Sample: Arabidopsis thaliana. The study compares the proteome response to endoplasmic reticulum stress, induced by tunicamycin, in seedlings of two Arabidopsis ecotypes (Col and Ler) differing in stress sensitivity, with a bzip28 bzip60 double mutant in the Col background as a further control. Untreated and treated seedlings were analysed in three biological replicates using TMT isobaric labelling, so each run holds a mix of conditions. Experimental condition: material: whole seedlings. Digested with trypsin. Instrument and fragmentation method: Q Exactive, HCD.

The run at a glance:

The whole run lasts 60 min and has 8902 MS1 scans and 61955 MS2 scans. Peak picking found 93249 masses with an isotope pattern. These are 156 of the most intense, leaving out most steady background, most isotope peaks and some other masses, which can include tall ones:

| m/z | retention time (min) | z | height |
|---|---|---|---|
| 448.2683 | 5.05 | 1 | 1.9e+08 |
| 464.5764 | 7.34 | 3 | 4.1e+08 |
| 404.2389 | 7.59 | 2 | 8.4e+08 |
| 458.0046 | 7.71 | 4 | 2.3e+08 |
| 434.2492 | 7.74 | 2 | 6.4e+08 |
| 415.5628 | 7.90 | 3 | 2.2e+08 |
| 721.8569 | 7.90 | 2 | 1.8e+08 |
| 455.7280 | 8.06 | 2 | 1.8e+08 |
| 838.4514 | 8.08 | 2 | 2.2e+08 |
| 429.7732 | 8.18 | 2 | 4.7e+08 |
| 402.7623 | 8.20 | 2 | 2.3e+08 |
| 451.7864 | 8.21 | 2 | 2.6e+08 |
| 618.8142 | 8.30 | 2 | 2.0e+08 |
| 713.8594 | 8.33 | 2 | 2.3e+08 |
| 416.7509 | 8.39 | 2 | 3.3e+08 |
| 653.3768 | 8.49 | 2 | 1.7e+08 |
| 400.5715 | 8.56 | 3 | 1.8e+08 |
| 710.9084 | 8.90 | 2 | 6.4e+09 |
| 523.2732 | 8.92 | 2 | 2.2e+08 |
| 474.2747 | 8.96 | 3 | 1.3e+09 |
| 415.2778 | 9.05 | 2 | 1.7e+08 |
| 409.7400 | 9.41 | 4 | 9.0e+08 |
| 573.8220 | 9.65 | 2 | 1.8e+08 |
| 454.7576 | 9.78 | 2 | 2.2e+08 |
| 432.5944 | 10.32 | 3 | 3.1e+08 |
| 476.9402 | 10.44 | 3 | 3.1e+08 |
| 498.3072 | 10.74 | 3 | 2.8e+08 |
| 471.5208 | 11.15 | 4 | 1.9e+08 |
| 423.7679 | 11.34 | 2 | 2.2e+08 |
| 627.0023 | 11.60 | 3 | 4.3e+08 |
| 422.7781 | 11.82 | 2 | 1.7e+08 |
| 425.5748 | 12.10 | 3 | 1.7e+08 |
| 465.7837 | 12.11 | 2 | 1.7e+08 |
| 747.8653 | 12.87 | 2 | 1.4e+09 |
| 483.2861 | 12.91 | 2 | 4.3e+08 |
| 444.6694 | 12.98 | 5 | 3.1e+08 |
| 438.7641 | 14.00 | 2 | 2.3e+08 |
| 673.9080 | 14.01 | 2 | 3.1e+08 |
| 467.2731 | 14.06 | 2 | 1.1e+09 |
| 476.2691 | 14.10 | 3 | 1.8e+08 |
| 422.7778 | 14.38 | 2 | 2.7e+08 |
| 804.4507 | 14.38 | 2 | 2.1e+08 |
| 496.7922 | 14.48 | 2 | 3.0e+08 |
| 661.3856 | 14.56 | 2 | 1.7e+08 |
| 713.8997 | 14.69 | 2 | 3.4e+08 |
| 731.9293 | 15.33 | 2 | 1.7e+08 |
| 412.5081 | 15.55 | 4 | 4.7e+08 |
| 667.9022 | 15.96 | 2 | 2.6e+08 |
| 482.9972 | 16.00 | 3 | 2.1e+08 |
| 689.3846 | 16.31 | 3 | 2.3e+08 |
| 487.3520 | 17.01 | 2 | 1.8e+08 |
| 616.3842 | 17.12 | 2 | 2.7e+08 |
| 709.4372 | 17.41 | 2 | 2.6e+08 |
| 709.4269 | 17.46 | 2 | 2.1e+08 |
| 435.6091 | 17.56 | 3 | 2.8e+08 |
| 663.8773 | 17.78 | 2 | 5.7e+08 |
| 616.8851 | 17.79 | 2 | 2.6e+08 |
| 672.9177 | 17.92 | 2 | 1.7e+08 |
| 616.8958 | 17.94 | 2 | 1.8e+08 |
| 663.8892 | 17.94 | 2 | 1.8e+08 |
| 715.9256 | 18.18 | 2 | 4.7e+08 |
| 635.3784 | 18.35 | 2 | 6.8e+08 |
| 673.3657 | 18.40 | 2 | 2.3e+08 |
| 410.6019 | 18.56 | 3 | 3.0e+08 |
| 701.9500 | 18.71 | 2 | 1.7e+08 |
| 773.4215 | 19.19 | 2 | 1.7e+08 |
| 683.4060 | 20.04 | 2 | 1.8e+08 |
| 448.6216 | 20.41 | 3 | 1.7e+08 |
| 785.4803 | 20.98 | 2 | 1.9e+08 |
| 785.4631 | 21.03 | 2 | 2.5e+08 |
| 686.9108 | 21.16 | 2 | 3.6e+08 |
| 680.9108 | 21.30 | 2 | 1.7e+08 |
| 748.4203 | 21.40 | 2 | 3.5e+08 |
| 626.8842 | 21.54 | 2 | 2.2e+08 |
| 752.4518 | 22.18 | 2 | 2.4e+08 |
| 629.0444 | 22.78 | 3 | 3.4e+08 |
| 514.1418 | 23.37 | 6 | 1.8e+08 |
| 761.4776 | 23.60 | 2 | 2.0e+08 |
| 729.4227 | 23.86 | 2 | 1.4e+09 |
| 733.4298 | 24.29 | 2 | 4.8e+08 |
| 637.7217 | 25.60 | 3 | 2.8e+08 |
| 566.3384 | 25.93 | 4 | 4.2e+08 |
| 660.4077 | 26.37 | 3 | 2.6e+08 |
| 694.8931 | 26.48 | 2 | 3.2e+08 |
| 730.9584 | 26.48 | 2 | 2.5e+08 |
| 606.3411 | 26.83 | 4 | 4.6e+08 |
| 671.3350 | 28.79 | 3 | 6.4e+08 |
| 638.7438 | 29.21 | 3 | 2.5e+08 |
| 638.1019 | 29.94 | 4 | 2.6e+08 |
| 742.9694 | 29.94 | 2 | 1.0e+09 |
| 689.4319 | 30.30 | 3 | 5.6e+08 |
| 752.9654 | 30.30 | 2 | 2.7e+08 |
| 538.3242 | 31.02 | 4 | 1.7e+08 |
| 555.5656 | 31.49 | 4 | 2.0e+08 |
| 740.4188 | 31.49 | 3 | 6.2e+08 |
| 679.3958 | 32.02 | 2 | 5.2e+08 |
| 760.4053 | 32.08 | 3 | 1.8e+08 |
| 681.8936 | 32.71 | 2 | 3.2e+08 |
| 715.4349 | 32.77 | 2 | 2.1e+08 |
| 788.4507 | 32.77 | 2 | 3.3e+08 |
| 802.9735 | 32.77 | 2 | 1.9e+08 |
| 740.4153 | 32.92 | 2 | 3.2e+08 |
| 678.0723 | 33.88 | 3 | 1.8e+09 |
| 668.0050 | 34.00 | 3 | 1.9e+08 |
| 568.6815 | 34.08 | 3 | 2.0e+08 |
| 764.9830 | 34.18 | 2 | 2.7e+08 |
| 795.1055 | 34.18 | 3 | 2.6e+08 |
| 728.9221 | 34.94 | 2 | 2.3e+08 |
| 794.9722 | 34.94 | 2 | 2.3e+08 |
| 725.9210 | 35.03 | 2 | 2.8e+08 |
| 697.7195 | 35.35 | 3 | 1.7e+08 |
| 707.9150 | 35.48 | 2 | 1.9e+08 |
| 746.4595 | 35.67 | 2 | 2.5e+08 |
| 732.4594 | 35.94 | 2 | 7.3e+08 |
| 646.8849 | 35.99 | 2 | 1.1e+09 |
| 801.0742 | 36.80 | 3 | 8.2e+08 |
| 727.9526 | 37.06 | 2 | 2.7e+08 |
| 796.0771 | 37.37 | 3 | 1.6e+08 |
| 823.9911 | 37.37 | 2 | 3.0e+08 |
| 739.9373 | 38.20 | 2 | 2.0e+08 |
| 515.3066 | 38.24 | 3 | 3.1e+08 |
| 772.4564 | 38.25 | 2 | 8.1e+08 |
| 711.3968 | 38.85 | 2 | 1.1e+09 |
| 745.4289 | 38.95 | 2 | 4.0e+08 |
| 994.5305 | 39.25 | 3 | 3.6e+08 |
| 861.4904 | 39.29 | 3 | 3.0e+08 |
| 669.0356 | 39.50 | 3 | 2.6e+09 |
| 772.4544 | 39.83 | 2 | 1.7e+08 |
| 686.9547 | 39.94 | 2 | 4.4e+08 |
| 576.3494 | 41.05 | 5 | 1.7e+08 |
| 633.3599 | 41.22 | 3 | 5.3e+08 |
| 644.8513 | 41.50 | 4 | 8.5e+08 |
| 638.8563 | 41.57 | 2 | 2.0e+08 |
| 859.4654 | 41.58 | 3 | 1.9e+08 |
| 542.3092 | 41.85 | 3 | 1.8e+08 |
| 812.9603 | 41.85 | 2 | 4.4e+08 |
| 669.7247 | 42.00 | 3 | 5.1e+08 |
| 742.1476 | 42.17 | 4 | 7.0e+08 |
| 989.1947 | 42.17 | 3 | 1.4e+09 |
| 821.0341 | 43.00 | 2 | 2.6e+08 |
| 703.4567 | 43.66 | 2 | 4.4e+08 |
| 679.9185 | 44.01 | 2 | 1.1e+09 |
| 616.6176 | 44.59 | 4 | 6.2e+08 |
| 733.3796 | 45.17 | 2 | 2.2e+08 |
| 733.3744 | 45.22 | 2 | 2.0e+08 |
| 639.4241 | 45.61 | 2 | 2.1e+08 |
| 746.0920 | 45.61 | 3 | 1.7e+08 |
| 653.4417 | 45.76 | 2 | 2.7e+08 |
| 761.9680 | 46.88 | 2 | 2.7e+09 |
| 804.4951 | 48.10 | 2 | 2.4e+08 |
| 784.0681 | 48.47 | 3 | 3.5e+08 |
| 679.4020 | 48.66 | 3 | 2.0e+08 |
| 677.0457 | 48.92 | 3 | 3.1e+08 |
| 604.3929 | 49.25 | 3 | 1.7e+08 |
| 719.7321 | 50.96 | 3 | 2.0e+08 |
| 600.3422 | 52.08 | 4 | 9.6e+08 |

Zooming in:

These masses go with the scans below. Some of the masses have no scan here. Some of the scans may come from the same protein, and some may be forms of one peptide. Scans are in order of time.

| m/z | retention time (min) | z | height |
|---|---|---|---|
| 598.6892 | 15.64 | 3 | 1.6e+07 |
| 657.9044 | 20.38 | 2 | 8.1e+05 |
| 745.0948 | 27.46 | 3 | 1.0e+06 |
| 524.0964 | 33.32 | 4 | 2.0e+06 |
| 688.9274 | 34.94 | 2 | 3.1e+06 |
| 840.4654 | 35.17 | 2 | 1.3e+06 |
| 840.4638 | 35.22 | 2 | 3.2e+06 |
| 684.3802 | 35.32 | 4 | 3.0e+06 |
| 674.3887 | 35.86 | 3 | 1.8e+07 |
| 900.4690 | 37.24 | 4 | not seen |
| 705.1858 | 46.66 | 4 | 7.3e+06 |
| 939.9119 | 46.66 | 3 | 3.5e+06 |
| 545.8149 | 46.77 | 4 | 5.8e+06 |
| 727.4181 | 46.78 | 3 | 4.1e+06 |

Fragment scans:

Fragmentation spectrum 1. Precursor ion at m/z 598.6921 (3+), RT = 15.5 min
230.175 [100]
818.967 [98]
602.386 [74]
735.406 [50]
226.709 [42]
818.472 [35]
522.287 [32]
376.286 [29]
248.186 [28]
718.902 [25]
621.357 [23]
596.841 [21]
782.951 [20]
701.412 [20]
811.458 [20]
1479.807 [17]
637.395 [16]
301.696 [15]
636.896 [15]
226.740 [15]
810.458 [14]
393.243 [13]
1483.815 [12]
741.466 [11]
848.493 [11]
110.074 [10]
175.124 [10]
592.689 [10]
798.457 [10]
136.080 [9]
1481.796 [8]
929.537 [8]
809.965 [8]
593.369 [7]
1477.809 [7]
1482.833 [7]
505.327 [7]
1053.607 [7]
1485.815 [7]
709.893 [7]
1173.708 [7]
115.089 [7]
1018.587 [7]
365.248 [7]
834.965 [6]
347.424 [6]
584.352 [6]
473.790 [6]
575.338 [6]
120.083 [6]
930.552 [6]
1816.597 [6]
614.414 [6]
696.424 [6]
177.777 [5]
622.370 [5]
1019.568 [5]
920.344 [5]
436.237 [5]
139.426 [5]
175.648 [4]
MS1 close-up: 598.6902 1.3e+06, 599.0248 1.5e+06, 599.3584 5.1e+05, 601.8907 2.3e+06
Suggested sequence: [TMT6plex]-YEVNLSTRPEK[TMT6plex] - 0.99
Source protein: Threonine--tRNA ligase, chloroplastic/mitochondrial 2 (EMB2761, F4IFC5)
Fragment assignments: 230.175 is tag ion, 602.386 is y3+, 735.406 is b4+, 522.287 is b2+, 376.286 is y1+, 621.357 is b3+, 596.841 is b8++, 701.412 is y10++, 637.395 is y9++ M+1, 301.696 is y3++, 636.896 is y9++, 393.243 is b1+, 741.466 is y4-NH3+, 848.493 is b5+, 592.689 is prec-H2O+++, 136.080 is imm. Y, 929.537 is y6-NH3+, 593.369 is a3+, 505.327 is y2+, 709.893 is b10++, 1173.708 is y8+, 365.248 is a1+, 473.790 is y6++, 930.552 is y6-NH3+ M+1, 622.370 is b3+ M+1

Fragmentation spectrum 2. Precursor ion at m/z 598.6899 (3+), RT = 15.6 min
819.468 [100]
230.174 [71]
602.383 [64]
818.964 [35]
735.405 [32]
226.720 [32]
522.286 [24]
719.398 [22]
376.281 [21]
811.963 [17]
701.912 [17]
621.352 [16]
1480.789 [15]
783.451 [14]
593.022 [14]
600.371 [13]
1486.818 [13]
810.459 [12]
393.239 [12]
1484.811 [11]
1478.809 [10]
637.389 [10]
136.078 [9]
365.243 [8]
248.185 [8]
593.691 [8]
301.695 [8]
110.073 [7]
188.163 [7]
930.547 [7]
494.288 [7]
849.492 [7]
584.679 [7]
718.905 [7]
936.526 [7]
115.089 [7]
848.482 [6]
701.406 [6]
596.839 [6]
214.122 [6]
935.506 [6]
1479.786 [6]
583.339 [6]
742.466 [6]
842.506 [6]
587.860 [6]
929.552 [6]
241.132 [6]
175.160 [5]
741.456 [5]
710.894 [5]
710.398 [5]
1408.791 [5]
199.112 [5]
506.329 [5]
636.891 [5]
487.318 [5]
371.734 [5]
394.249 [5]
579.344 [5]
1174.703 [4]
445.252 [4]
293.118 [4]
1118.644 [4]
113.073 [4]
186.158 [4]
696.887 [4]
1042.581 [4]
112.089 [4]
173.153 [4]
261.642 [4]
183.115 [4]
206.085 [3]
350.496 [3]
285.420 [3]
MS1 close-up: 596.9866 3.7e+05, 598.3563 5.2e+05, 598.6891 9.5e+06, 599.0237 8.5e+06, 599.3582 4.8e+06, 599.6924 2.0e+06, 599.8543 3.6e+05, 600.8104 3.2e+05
Same precursor as scan 1 and at about the same time. Recurring here: that scan's b4+, b5+, b8++, y1+, y3+, y3++, y9++ and y10++.
Suggested sequence: [TMT6plex]-YEVNLSTRPEK[TMT6plex] - 0.99
Source protein: Threonine--tRNA ligase, chloroplastic/mitochondrial 2 (EMB2761, F4IFC5)
Fragment assignments: 230.174 is tag ion, 602.383 is y3+, 735.405 is b4+, 522.286 is b2+, 376.281 is y1+, 621.352 is b3+, 593.022 is prec-NH3+++, 393.239 is b1+, 136.078 is imm. Y, 365.243 is a1+, 301.695 is y3++, 494.288 is a2+, 848.482 is b5+, 701.406 is y10++, 596.839 is b8++, 935.506 is b6+, 842.506 is y5-NH3+, 929.552 is y6-NH3+, 741.456 is y4-NH3+, 636.891 is y9++, 487.318 is y2-H2O+, 394.249 is b1+ M+1, 112.089 is imm. R-NH3

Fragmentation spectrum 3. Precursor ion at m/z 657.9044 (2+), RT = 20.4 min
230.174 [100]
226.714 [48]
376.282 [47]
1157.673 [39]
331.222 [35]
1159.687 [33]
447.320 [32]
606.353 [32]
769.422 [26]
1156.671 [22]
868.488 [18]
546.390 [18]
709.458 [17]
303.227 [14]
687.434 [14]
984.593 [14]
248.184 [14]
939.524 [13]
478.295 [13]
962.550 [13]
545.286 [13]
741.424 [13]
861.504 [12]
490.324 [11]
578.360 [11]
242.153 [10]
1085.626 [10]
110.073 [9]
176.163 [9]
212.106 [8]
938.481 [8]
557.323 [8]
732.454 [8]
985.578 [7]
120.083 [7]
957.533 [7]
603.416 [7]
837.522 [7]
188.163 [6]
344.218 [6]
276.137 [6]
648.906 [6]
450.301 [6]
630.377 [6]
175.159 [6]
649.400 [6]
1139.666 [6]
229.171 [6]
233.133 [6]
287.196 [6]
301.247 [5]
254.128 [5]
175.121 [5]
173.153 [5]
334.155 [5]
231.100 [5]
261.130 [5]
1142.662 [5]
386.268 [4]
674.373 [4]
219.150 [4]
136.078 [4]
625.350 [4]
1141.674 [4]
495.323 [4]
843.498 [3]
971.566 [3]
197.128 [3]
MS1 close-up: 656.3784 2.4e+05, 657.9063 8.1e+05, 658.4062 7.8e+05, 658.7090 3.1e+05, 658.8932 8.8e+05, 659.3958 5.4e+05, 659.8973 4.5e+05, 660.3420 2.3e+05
Suggested sequence: [TMT6plex]-TFQYVAK[TMT6plex] - 0.99
Source protein: Peroxisomal membrane protein 11B (PEX11B, Q9STY0)
Fragment assignments: 230.174 is tag ion, 376.282 is y1+, 331.222 is b1+, 447.320 is y2+, 606.353 is b3+, 769.422 is b4+, 868.488 is b5+, 546.390 is y3+, 709.458 is y4+, 303.227 is a1+, 984.593 is y6+, 939.524 is b6+, 478.295 is b2+, 741.424 is a4+, 578.360 is a3+, 120.083 is imm. F, 837.522 is y5+, 648.906 is prec-H2O++, 450.301 is a2+, 649.400 is prec-NH3++, 136.078 is imm. Y

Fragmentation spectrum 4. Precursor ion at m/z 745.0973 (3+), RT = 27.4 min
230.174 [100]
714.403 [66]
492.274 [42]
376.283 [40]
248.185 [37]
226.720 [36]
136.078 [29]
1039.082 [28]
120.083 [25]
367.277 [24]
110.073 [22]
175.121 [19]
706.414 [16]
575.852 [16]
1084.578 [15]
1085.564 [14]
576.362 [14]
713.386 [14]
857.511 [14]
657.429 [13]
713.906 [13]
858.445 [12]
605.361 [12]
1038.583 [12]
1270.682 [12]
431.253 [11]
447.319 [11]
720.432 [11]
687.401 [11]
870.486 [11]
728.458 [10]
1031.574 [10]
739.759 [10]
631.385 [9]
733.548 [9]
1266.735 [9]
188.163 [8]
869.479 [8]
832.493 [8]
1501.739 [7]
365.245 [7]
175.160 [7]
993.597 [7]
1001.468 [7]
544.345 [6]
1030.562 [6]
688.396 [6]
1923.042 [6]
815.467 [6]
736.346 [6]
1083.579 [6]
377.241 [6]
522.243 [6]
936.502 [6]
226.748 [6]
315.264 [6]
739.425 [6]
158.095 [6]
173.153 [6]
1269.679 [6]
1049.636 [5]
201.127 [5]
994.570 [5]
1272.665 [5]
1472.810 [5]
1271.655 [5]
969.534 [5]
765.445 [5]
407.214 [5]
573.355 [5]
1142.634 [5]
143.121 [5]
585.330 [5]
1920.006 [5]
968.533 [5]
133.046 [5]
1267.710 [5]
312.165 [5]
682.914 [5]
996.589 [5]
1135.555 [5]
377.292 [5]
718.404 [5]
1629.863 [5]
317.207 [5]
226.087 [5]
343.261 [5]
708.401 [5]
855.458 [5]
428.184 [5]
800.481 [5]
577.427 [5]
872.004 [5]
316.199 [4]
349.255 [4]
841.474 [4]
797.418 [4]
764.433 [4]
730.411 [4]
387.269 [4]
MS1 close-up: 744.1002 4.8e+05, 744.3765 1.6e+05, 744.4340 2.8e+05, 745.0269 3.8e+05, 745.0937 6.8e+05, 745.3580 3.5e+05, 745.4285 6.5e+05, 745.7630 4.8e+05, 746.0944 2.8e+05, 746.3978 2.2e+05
Suggested sequence: [TMT6plex]-FDITYVDTNSDK[TMT6plex]K[TMT6plex] - 0.99
Source protein: Threonine--tRNA ligase, chloroplastic/mitochondrial 2 (EMB2761, F4IFC5)
Fragment assignments: 230.174 is tag ion, 492.274 is b2+, 376.283 is y1+, 136.078 is imm. Y, 120.083 is imm. F, 367.277 is y2++, 706.414 is b4+, 575.852 is y6++, 576.362 is y6++ M+1, 605.361 is b3+, 739.759 is prec-NH3+++ M+1, 733.548 is y2+, 869.479 is b5+, 688.396 is b4-H2O+, 1083.579 is b7+, 377.241 is b1+, 739.425 is prec-NH3+++, 1049.636 is y5+, 969.534 is b6+ M+1, 968.533 is b6+, 682.914 is y8++, 377.292 is y1+ M+1, 349.255 is a1+, 841.474 is a5+, 764.433 is y9++
Probably mixed in: [TMT6plex]-VSAGLAENQSLSEAWSK[TMT6plex] (3+), giving 544.345 is b4+, 657.429 is b5+, 720.432 is y4+, 728.458 is b6+, 857.511 is b7+

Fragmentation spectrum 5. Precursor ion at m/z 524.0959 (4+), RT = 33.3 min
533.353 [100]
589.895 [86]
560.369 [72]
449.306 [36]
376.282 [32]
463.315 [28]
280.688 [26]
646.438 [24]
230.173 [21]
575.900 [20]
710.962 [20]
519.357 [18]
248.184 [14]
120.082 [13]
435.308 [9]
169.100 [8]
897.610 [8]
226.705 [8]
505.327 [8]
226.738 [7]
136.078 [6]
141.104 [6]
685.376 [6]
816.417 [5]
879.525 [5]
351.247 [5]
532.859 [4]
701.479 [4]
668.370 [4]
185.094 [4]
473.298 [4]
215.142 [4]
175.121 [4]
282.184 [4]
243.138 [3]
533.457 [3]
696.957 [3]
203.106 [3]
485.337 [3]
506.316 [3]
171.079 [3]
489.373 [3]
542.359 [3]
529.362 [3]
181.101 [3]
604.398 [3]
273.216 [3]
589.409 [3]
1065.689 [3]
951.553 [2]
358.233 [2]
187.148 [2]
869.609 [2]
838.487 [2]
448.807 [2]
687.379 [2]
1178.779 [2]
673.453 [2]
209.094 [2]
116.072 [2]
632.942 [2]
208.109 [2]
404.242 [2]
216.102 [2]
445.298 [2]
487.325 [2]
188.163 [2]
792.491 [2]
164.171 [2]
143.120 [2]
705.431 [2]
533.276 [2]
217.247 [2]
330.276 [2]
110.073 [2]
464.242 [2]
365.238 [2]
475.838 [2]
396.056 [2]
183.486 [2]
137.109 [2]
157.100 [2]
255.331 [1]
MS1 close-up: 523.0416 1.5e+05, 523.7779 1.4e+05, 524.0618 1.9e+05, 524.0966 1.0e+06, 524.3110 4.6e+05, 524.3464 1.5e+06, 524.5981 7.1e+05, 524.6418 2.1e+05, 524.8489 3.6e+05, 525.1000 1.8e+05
Suggested sequence: [TMT6plex]-NK[TMT6plex]PVPAILEIPSK[TMT6plex] - 0.99
Source protein: V-type proton ATPase subunit F (VHA-F, Q9ZQX4)
Fragment assignments: 533.353 is b6++, 589.895 is b7++, 560.369 is y3+, 449.306 is b4++, 376.282 is y1+, 463.315 is y2+, 280.688 is y3++, 646.438 is b8++, 230.173 is tag ion, 710.962 is b9++, 169.100 is internal PA, 897.610 is b4+, 141.104 is internal PA-CO, 351.247 is b2++, 701.479 is b2+, 185.094 is internal PS, 215.142 is internal LE-CO, 282.184 is internal PAI, 243.138 is internal LE, 542.359 is y3-H2O+, 1065.689 is b6+, 869.609 is a4+, 1178.779 is b7+, 673.453 is y4+, 445.298 is y2-H2O+, 157.100 is internal PS-CO

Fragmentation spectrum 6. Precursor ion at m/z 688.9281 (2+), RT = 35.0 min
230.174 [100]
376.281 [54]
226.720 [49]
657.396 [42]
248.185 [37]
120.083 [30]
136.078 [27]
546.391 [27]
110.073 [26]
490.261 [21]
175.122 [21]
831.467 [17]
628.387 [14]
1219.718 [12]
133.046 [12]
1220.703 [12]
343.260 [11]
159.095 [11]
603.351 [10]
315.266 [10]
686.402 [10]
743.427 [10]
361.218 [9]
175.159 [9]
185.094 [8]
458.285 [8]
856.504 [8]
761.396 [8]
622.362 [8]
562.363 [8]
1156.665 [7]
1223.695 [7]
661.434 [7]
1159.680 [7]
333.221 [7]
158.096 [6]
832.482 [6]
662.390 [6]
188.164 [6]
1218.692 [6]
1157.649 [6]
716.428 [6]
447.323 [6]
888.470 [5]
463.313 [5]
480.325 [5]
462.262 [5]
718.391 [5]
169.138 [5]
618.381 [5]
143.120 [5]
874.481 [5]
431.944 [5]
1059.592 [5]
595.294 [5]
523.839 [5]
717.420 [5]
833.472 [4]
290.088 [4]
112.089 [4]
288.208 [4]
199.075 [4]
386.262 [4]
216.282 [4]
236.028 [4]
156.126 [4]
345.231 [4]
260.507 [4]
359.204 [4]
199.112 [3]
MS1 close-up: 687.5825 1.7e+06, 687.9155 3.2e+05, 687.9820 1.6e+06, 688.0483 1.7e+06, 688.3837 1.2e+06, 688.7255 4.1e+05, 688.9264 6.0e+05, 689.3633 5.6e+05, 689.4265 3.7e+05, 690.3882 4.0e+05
Suggested sequence: [TMT6plex]-MEILDGIK[TMT6plex] - 0.99
Source protein: Threonine--tRNA ligase, chloroplastic/mitochondrial 2 (EMB2761, F4IFC5)
Fragment assignments: 230.174 is tag ion, 376.281 is y1+, 546.391 is y3+, 490.261 is b2+, 831.467 is b5+, 603.351 is b3+, 361.218 is b1+, 661.434 is y4+, 333.221 is a1+, 832.482 is b5+ M+1, 716.428 is b4+, 888.470 is b6+, 462.262 is a2+, 717.420 is b4+ M+1, 833.472 is b5+ M+2

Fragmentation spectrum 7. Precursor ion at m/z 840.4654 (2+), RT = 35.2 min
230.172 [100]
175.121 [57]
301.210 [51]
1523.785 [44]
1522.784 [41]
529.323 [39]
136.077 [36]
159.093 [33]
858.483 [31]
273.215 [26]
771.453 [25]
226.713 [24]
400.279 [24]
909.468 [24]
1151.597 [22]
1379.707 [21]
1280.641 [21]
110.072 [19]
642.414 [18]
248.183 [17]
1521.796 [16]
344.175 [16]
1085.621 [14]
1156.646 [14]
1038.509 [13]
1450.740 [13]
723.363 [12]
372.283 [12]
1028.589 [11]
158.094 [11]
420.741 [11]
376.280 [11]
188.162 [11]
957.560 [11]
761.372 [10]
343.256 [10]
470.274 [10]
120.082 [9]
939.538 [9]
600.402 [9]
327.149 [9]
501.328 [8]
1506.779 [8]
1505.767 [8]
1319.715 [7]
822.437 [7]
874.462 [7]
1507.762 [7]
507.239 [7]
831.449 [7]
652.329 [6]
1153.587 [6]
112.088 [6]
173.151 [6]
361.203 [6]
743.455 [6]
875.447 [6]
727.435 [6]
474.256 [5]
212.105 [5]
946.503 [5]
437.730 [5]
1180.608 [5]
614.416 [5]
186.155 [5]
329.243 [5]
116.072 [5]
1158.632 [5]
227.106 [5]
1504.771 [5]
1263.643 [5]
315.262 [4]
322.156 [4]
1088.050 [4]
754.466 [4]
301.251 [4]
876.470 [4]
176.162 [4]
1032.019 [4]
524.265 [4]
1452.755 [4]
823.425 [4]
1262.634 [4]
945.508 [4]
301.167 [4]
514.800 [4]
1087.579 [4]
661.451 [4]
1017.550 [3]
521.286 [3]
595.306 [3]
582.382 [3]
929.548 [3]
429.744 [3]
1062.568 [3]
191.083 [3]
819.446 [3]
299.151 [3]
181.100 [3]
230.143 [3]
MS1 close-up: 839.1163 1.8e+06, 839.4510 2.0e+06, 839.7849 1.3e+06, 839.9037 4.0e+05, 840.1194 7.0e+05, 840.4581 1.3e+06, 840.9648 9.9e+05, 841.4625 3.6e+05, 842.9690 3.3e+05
Suggested sequence: [TMT6plex]-AVELESVAGAYWR - 0.99
Source protein: Threonine--tRNA ligase, chloroplastic/mitochondrial 2 (EMB2761, F4IFC5)
Fragment assignments: 230.172 is tag ion, 175.121 is y1+, 301.210 is b1+, 529.323 is b3+, 136.077 is imm. Y, 159.093 is imm. W, 858.483 is b6+, 273.215 is a1+, 771.453 is b5+, 400.279 is b2+, 909.468 is y8+, 1151.597 is y10+, 1379.707 is y12+, 1280.641 is y11+, 642.414 is b4+, 344.175 is y2-NH3+, 1085.621 is b9+, 1156.646 is b10+, 1038.509 is y9+, 723.363 is y6+, 372.283 is a2+, 1028.589 is b8+, 158.094 is y1-NH3+, 957.560 is b7+, 939.538 is b7-H2O+, 501.328 is a3+, 1319.715 is b11+, 822.437 is y7+, 507.239 is y3-NH3+, 831.449 is prec-H2O++, 652.329 is y5+, 112.088 is imm. R-NH3, 361.203 is y2+, 743.455 is a5+, 614.416 is a4+, 1263.643 is y11-H2O+ M+1, 524.265 is y3+, 1262.634 is y11-H2O+, 595.306 is y4+, 929.548 is a7+

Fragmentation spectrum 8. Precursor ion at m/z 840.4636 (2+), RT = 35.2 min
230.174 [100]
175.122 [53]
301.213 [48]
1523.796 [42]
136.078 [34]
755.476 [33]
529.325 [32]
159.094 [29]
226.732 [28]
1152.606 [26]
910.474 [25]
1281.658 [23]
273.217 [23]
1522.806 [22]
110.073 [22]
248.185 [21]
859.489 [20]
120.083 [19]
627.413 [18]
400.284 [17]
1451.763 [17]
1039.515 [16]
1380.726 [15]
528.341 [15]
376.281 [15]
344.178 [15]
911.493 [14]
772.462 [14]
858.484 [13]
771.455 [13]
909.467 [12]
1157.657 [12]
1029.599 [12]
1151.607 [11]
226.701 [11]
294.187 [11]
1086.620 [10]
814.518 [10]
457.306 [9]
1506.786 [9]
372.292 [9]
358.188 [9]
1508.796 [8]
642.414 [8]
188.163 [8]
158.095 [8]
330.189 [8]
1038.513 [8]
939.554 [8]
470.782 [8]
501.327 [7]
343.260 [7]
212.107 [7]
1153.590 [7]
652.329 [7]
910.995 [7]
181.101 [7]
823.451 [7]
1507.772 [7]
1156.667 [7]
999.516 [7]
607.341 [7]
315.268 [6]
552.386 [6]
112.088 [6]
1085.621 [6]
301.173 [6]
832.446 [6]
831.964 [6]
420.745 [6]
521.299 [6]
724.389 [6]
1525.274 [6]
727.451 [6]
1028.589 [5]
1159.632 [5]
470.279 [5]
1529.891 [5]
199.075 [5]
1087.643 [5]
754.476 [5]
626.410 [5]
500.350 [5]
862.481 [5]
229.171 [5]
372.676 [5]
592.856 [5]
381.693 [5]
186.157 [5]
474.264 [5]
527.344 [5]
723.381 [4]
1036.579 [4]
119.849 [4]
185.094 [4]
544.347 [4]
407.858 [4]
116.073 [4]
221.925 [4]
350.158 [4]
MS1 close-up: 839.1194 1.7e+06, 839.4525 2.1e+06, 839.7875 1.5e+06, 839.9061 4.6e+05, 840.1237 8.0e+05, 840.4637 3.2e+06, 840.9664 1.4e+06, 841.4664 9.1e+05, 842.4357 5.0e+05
Same precursor as scan 7 and at about the same time. Shared peaks include scan 7's b8+, b9+, b10+, y1+, y5+, y8+, y9+ and y10+.
Suggested sequence: [TMT6plex]-AVELESVAGAYWR - 0.99
Source protein: Threonine--tRNA ligase, chloroplastic/mitochondrial 2 (EMB2761, F4IFC5)
Fragment assignments: 230.174 is tag ion, 175.122 is y1+, 301.213 is b1+, 136.078 is imm. Y, 529.325 is b3+, 159.094 is imm. W, 273.217 is a1+, 400.284 is b2+, 344.178 is y2-NH3+, 858.484 is b6+, 771.455 is b5+, 909.467 is y8+, 1151.607 is y10+, 372.292 is a2+, 642.414 is b4+, 158.095 is y1-NH3+, 1038.513 is y9+, 939.554 is b7-H2O+, 501.327 is a3+, 652.329 is y5+, 1156.667 is b10+, 112.088 is imm. R-NH3, 1085.621 is b9+, 831.964 is prec-NH3++, 1028.589 is b8+, 723.381 is y6+

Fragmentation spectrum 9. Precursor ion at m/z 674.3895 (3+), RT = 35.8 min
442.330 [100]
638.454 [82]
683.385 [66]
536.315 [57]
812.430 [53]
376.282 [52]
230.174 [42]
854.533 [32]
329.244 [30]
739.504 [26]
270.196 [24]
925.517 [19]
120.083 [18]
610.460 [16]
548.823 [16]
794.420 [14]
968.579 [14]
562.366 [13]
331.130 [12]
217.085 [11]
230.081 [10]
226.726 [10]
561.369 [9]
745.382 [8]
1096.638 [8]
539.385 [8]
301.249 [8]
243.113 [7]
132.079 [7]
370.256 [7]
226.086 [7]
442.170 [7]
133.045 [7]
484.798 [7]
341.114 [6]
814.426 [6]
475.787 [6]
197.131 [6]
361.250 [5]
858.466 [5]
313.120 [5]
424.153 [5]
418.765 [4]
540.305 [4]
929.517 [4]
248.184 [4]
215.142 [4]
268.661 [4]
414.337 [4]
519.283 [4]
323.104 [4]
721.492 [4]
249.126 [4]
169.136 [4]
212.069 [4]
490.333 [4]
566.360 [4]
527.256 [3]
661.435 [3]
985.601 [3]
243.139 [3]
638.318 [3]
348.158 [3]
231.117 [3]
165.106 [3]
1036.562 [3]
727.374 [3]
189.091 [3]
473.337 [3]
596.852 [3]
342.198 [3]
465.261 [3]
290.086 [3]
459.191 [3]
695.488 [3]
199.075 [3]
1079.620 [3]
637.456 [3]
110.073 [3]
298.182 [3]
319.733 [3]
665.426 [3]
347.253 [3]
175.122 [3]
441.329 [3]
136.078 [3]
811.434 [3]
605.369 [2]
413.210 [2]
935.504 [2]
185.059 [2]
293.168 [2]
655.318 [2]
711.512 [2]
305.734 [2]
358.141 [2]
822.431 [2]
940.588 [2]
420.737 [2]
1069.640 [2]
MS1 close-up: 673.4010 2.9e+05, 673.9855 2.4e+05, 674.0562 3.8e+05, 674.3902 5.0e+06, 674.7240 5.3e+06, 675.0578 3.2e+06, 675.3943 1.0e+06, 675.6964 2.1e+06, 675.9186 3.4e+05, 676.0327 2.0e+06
Suggested sequence: [TMT6plex]-VLPVTDNQLEFC[Carbamidomethyl]K[TMT6plex] - 0.99
Source protein: Threonine--tRNA ligase, chloroplastic/mitochondrial 2 (EMB2761, F4IFC5)
Fragment assignments: 442.330 is b2+, 638.454 is b4+, 683.385 is y3+, 536.315 is y2+, 812.430 is y4+, 376.282 is y1+, 230.174 is tag ion, 854.533 is b6+, 329.244 is b1+, 739.504 is b5+, 925.517 is y5+, 120.083 is imm. F, 610.460 is a4+, 794.420 is y4-H2O+, 968.579 is b7+, 331.130 is internal TDN, 217.085 is internal TD, 230.081 is internal DN, 1096.638 is b8+, 539.385 is b3+, 301.249 is a1+, 243.113 is internal NQ, 133.045 is imm. C(cam), 197.131 is internal PV, 313.120 is internal TDN-H2O, 215.142 is internal LE-CO, 268.661 is y2++, 414.337 is a2+, 519.283 is y2-NH3+, 721.492 is b5-H2O+, 169.136 is internal PV-CO, 527.256 is internal PVTDN, 243.139 is internal LE, 189.091 is internal TD-CO, 342.198 is y3++, 459.191 is internal TDNQ, 199.075 is internal TD-H2O, 1079.620 is b8-NH3+, 298.182 is internal PVT, 413.210 is internal PVTD, 655.318 is internal PVTDNQ, 711.512 is a5+, 358.141 is internal DNQ, 940.588 is a7+

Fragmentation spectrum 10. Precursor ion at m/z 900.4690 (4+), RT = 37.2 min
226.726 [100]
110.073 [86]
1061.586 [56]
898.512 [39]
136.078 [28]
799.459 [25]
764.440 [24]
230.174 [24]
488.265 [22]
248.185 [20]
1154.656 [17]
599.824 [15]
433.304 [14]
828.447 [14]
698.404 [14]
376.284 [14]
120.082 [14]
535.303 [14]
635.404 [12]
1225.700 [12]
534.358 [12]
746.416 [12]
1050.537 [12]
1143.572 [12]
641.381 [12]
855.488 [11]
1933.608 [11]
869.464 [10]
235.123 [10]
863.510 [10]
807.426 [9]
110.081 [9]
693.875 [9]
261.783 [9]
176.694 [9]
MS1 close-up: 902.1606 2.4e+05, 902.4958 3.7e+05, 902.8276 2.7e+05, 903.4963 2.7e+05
Suggested sequence: [TMT6plex]-EEPITVYHIGNEWWDLC[Carbamidomethyl]AGPHVETTGK[TMT6plex] with an M+2 precursor - 0.90; alternatively [TMT6plex]-EEPITVYHIGN[Deamidated]EWWDLC[Carbamidomethyl]AGPHVETTGK[TMT6plex] with an M+1 precursor - 0.05
The 1 Da shift has two readings: isotope or deamidation.
Source protein: Threonine--tRNA ligase, chloroplastic/mitochondrial 2 (EMB2761, F4IFC5)
Fragment assignments under the best match: 110.073 is imm. H, 1061.586 is b7+, 898.512 is b6+, 136.078 is imm. Y, 799.459 is b5+, 764.440 is y5+, 230.174 is tag ion, 488.265 is b2+, 1154.656 is y9+, 599.824 is b8++, 433.304 is y2+, 698.404 is b4+, 376.284 is y1+, 635.404 is y4+, 1225.700 is y10+, 534.358 is y3+, 746.416 is y5-H2O+, 1143.572 is y18++, 235.123 is internal PH, 863.510 is y6+, 807.426 is y13++

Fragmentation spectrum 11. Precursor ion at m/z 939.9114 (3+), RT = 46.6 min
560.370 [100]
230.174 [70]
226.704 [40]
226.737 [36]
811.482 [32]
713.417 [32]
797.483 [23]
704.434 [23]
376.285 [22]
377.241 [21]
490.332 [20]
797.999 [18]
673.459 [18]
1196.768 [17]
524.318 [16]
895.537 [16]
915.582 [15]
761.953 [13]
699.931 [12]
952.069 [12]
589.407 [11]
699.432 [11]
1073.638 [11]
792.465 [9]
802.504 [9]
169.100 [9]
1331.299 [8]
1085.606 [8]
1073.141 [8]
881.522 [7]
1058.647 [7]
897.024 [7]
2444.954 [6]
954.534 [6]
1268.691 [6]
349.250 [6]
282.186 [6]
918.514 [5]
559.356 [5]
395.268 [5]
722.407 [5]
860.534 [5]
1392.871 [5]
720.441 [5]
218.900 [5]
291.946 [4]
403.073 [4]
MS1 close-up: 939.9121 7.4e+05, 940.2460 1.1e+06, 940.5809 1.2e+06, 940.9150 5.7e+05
Relative to scan 5, the neutral mass is about 724.36 Da heavier. Recurring here: scan 5's y1+, y3+ and y4+. Moved by the same mass, divided by the ion's charge: scan 5's b2++ to 713.417 (b8++ here), b4++ to 811.482 (b10++ here), b6++ to 895.537 (b12++ here), b7++ to 952.069 (b13++ here), b9++ to 1073.141 (b15++ here).
Suggested sequence: [TMT6plex]-FLVDSYNK[TMT6plex]PVPAILEIPSK[TMT6plex] - 0.99
Source protein: V-type proton ATPase subunit F (VHA-F, Q9ZQX4)
Fragment assignments: 560.370 is y3+, 230.174 is tag ion, 811.482 is b10++, 713.417 is b8++, 704.434 is b4+, 376.285 is y1+, 377.241 is b1+, 490.332 is b2+, 673.459 is y4+, 1196.768 is y9+, 524.318 is internal PAILE, 895.537 is b12++, 915.582 is y6+, 761.953 is b9++, 952.069 is b13++, 589.407 is b3+, 1073.638 is b15++ M+1, 802.504 is y5+, 169.100 is internal PA, 1073.141 is b15++, 954.534 is b6+, 349.250 is a1+, 282.186 is internal PAI, 395.268 is internal PAIL, 722.407 is internal SYNK[TMT6plex], 1392.871 is y11+

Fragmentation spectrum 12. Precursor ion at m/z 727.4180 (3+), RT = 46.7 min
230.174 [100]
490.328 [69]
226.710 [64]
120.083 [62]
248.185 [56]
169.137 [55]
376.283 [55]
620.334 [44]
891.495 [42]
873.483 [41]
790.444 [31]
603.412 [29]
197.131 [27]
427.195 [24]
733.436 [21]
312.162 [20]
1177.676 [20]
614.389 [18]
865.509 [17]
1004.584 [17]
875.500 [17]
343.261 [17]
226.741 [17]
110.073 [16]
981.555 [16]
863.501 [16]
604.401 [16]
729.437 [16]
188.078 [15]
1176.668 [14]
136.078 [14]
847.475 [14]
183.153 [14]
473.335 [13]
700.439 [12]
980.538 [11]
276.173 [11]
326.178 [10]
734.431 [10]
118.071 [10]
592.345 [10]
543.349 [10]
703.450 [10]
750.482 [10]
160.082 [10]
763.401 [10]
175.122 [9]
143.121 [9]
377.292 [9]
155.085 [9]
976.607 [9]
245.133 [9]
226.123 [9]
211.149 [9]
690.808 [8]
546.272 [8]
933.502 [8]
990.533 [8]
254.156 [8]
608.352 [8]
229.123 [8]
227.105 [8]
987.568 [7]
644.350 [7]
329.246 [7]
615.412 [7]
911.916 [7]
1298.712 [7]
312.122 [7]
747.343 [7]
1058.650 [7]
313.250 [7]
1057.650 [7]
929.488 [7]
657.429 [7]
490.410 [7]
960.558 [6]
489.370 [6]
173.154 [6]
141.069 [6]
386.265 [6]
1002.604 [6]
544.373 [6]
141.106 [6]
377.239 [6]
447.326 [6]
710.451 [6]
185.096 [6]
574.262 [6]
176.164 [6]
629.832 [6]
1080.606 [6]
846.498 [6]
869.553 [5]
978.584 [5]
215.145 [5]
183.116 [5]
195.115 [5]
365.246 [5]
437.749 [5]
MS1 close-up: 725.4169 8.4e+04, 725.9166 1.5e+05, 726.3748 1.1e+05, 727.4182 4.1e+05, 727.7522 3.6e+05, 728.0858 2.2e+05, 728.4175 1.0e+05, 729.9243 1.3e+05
Suggested sequence: [TMT6plex]-FGGELGTIPVDDFINK[TMT6plex] - 0.99
Source protein: a variant or close relative of Threonine--tRNA ligase, chloroplastic/mitochondrial 2 (EMB2761, F4IFC5)
Fragment assignments: 230.174 is tag ion, 490.328 is y2+, 120.083 is imm. F, 376.283 is y1+, 620.334 is b4+, 891.495 is b7+, 873.483 is b7-H2O+, 790.444 is b6+, 603.412 is y3+, 427.195 is internal PVDD, 312.162 is internal PVD, 1177.676 is y8+ M+1, 865.509 is y5+, 1004.584 is b8+, 863.501 is a7+, 1176.668 is y8+, 980.538 is y6+, 592.345 is a4+, 750.482 is y4+, 377.292 is y1+ M+1, 377.239 is b1+, 574.262 is internal PVDDF

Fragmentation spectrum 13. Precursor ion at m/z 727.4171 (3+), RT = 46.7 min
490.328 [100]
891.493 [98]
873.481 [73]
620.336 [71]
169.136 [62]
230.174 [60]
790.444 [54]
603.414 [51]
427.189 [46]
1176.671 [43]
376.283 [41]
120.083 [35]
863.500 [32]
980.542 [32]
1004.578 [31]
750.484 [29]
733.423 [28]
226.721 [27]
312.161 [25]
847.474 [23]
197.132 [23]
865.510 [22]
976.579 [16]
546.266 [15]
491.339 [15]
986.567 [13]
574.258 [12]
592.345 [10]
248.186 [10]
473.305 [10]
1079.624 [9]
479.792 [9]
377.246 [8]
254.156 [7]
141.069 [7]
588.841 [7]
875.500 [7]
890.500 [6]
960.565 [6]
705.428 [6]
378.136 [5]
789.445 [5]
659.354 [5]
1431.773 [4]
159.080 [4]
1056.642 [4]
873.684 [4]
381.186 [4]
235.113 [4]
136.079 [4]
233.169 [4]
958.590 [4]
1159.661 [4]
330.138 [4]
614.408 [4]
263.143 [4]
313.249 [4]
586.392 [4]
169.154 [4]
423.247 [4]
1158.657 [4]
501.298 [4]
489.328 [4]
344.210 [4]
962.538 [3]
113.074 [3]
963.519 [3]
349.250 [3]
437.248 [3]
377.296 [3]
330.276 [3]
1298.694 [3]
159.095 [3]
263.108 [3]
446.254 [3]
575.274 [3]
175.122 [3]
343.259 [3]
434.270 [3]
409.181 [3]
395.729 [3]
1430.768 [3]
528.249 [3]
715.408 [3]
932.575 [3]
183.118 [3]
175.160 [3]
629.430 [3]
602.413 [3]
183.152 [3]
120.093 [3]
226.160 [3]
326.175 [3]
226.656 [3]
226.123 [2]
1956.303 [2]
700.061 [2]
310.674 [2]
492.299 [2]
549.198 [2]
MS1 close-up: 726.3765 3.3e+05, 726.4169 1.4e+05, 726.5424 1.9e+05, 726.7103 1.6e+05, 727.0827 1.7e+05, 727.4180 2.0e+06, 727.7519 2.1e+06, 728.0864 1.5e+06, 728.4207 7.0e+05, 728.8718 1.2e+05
The same precursor as scan 12 and at about the same time. The peaks in common include scan 12's b8+, y1+, y2+, y3+, y4+, y5+, y6+ and y8+.
Suggested sequence: [TMT6plex]-FGGELGTIPVDDFINK[TMT6plex] - 0.99
Source protein: a variant or close relative of Threonine--tRNA ligase, chloroplastic/mitochondrial 2 (EMB2761, F4IFC5)
Fragment assignments: 490.328 is y2+, 891.493 is b7+, 873.481 is b7-H2O+, 620.336 is b4+, 169.136 is internal PV-CO, 230.174 is tag ion, 790.444 is b6+, 603.414 is y3+, 427.189 is internal PVDD, 1176.671 is y8+, 376.283 is y1+, 120.083 is imm. F, 863.500 is a7+, 980.542 is y6+, 1004.578 is b8+, 750.484 is y4+, 733.423 is b5+, 312.161 is internal PVD, 197.132 is internal PV, 865.510 is y5+, 976.579 is a8+, 491.339 is y2+ M+1, 986.567 is b8-H2O+, 574.258 is internal PVDDF, 592.345 is a4+, 473.305 is y2-NH3+, 1079.624 is y7+, 377.246 is b1+, 141.069 is internal GT-H2O, 588.841 is y8++, 705.428 is a5+, 378.136 is internal DDF, 1431.773 is b12+ M+1, 159.080 is internal GT, 235.113 is internal DF-CO, 1159.661 is y8-H2O+ M+1, 330.138 is internal VDD, 586.392 is y3-NH3+, 1158.657 is y8-H2O+, 962.538 is y6-H2O+, 963.519 is y6-NH3+, 349.250 is a1+, 263.108 is internal DF, 434.270 is b2+, 1430.768 is b12+, 715.408 is b5-H2O+

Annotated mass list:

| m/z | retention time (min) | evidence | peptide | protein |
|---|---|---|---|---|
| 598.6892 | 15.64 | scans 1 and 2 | [TMT6plex]-YEVNLSTRPEK[TMT6plex] | EMB2761 |
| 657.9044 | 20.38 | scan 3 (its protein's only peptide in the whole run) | [TMT6plex]-TFQYVAK[TMT6plex] | PEX11B (rests on one peptide) |
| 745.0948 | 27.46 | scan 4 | [TMT6plex]-FDITYVDTNSDK[TMT6plex]K[TMT6plex] | EMB2761 |
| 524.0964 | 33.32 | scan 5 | [TMT6plex]-NK[TMT6plex]PVPAILEIPSK[TMT6plex] | VHA-F |
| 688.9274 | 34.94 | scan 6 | [TMT6plex]-MEILDGIK[TMT6plex] | EMB2761 |
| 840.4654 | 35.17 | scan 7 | [TMT6plex]-AVELESVAGAYWR | EMB2761 |
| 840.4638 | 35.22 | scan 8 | [TMT6plex]-AVELESVAGAYWR | EMB2761 |
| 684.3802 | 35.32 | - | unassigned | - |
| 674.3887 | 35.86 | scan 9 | [TMT6plex]-VLPVTDNQLEFC[Carbamidomethyl]K[TMT6plex] | EMB2761 |
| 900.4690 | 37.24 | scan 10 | [TMT6plex]-EEPITVYHIGNEWWDLC[Carbamidomethyl]AGPHVETTGK[TMT6plex] with an M+2 precursor | EMB2761 |
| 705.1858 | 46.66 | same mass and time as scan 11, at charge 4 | [TMT6plex]-FLVDSYNK[TMT6plex]PVPAILEIPSK[TMT6plex] | VHA-F |
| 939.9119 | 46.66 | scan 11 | [TMT6plex]-FLVDSYNK[TMT6plex]PVPAILEIPSK[TMT6plex] | VHA-F |
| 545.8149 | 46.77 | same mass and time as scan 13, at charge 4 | [TMT6plex]-FGGELGTIPVDDFINK[TMT6plex] | a variant or close relative of EMB2761 |
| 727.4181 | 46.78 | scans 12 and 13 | [TMT6plex]-FGGELGTIPVDDFINK[TMT6plex] | a variant or close relative of EMB2761 |

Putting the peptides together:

- Scans 1, 2, 4, 6, 7, 8, 9, 10, 12 and 13: 7 peptides of Threonine--tRNA ligase, chloroplastic/mitochondrial 2 (EMB2761, F4IFC5) or of its close relatives.
- Scans 5 and 11: 2 peptides of V-type proton ATPase subunit F (VHA-F, Q9ZQX4). These scans cover residues 83-101 of its 128 residues.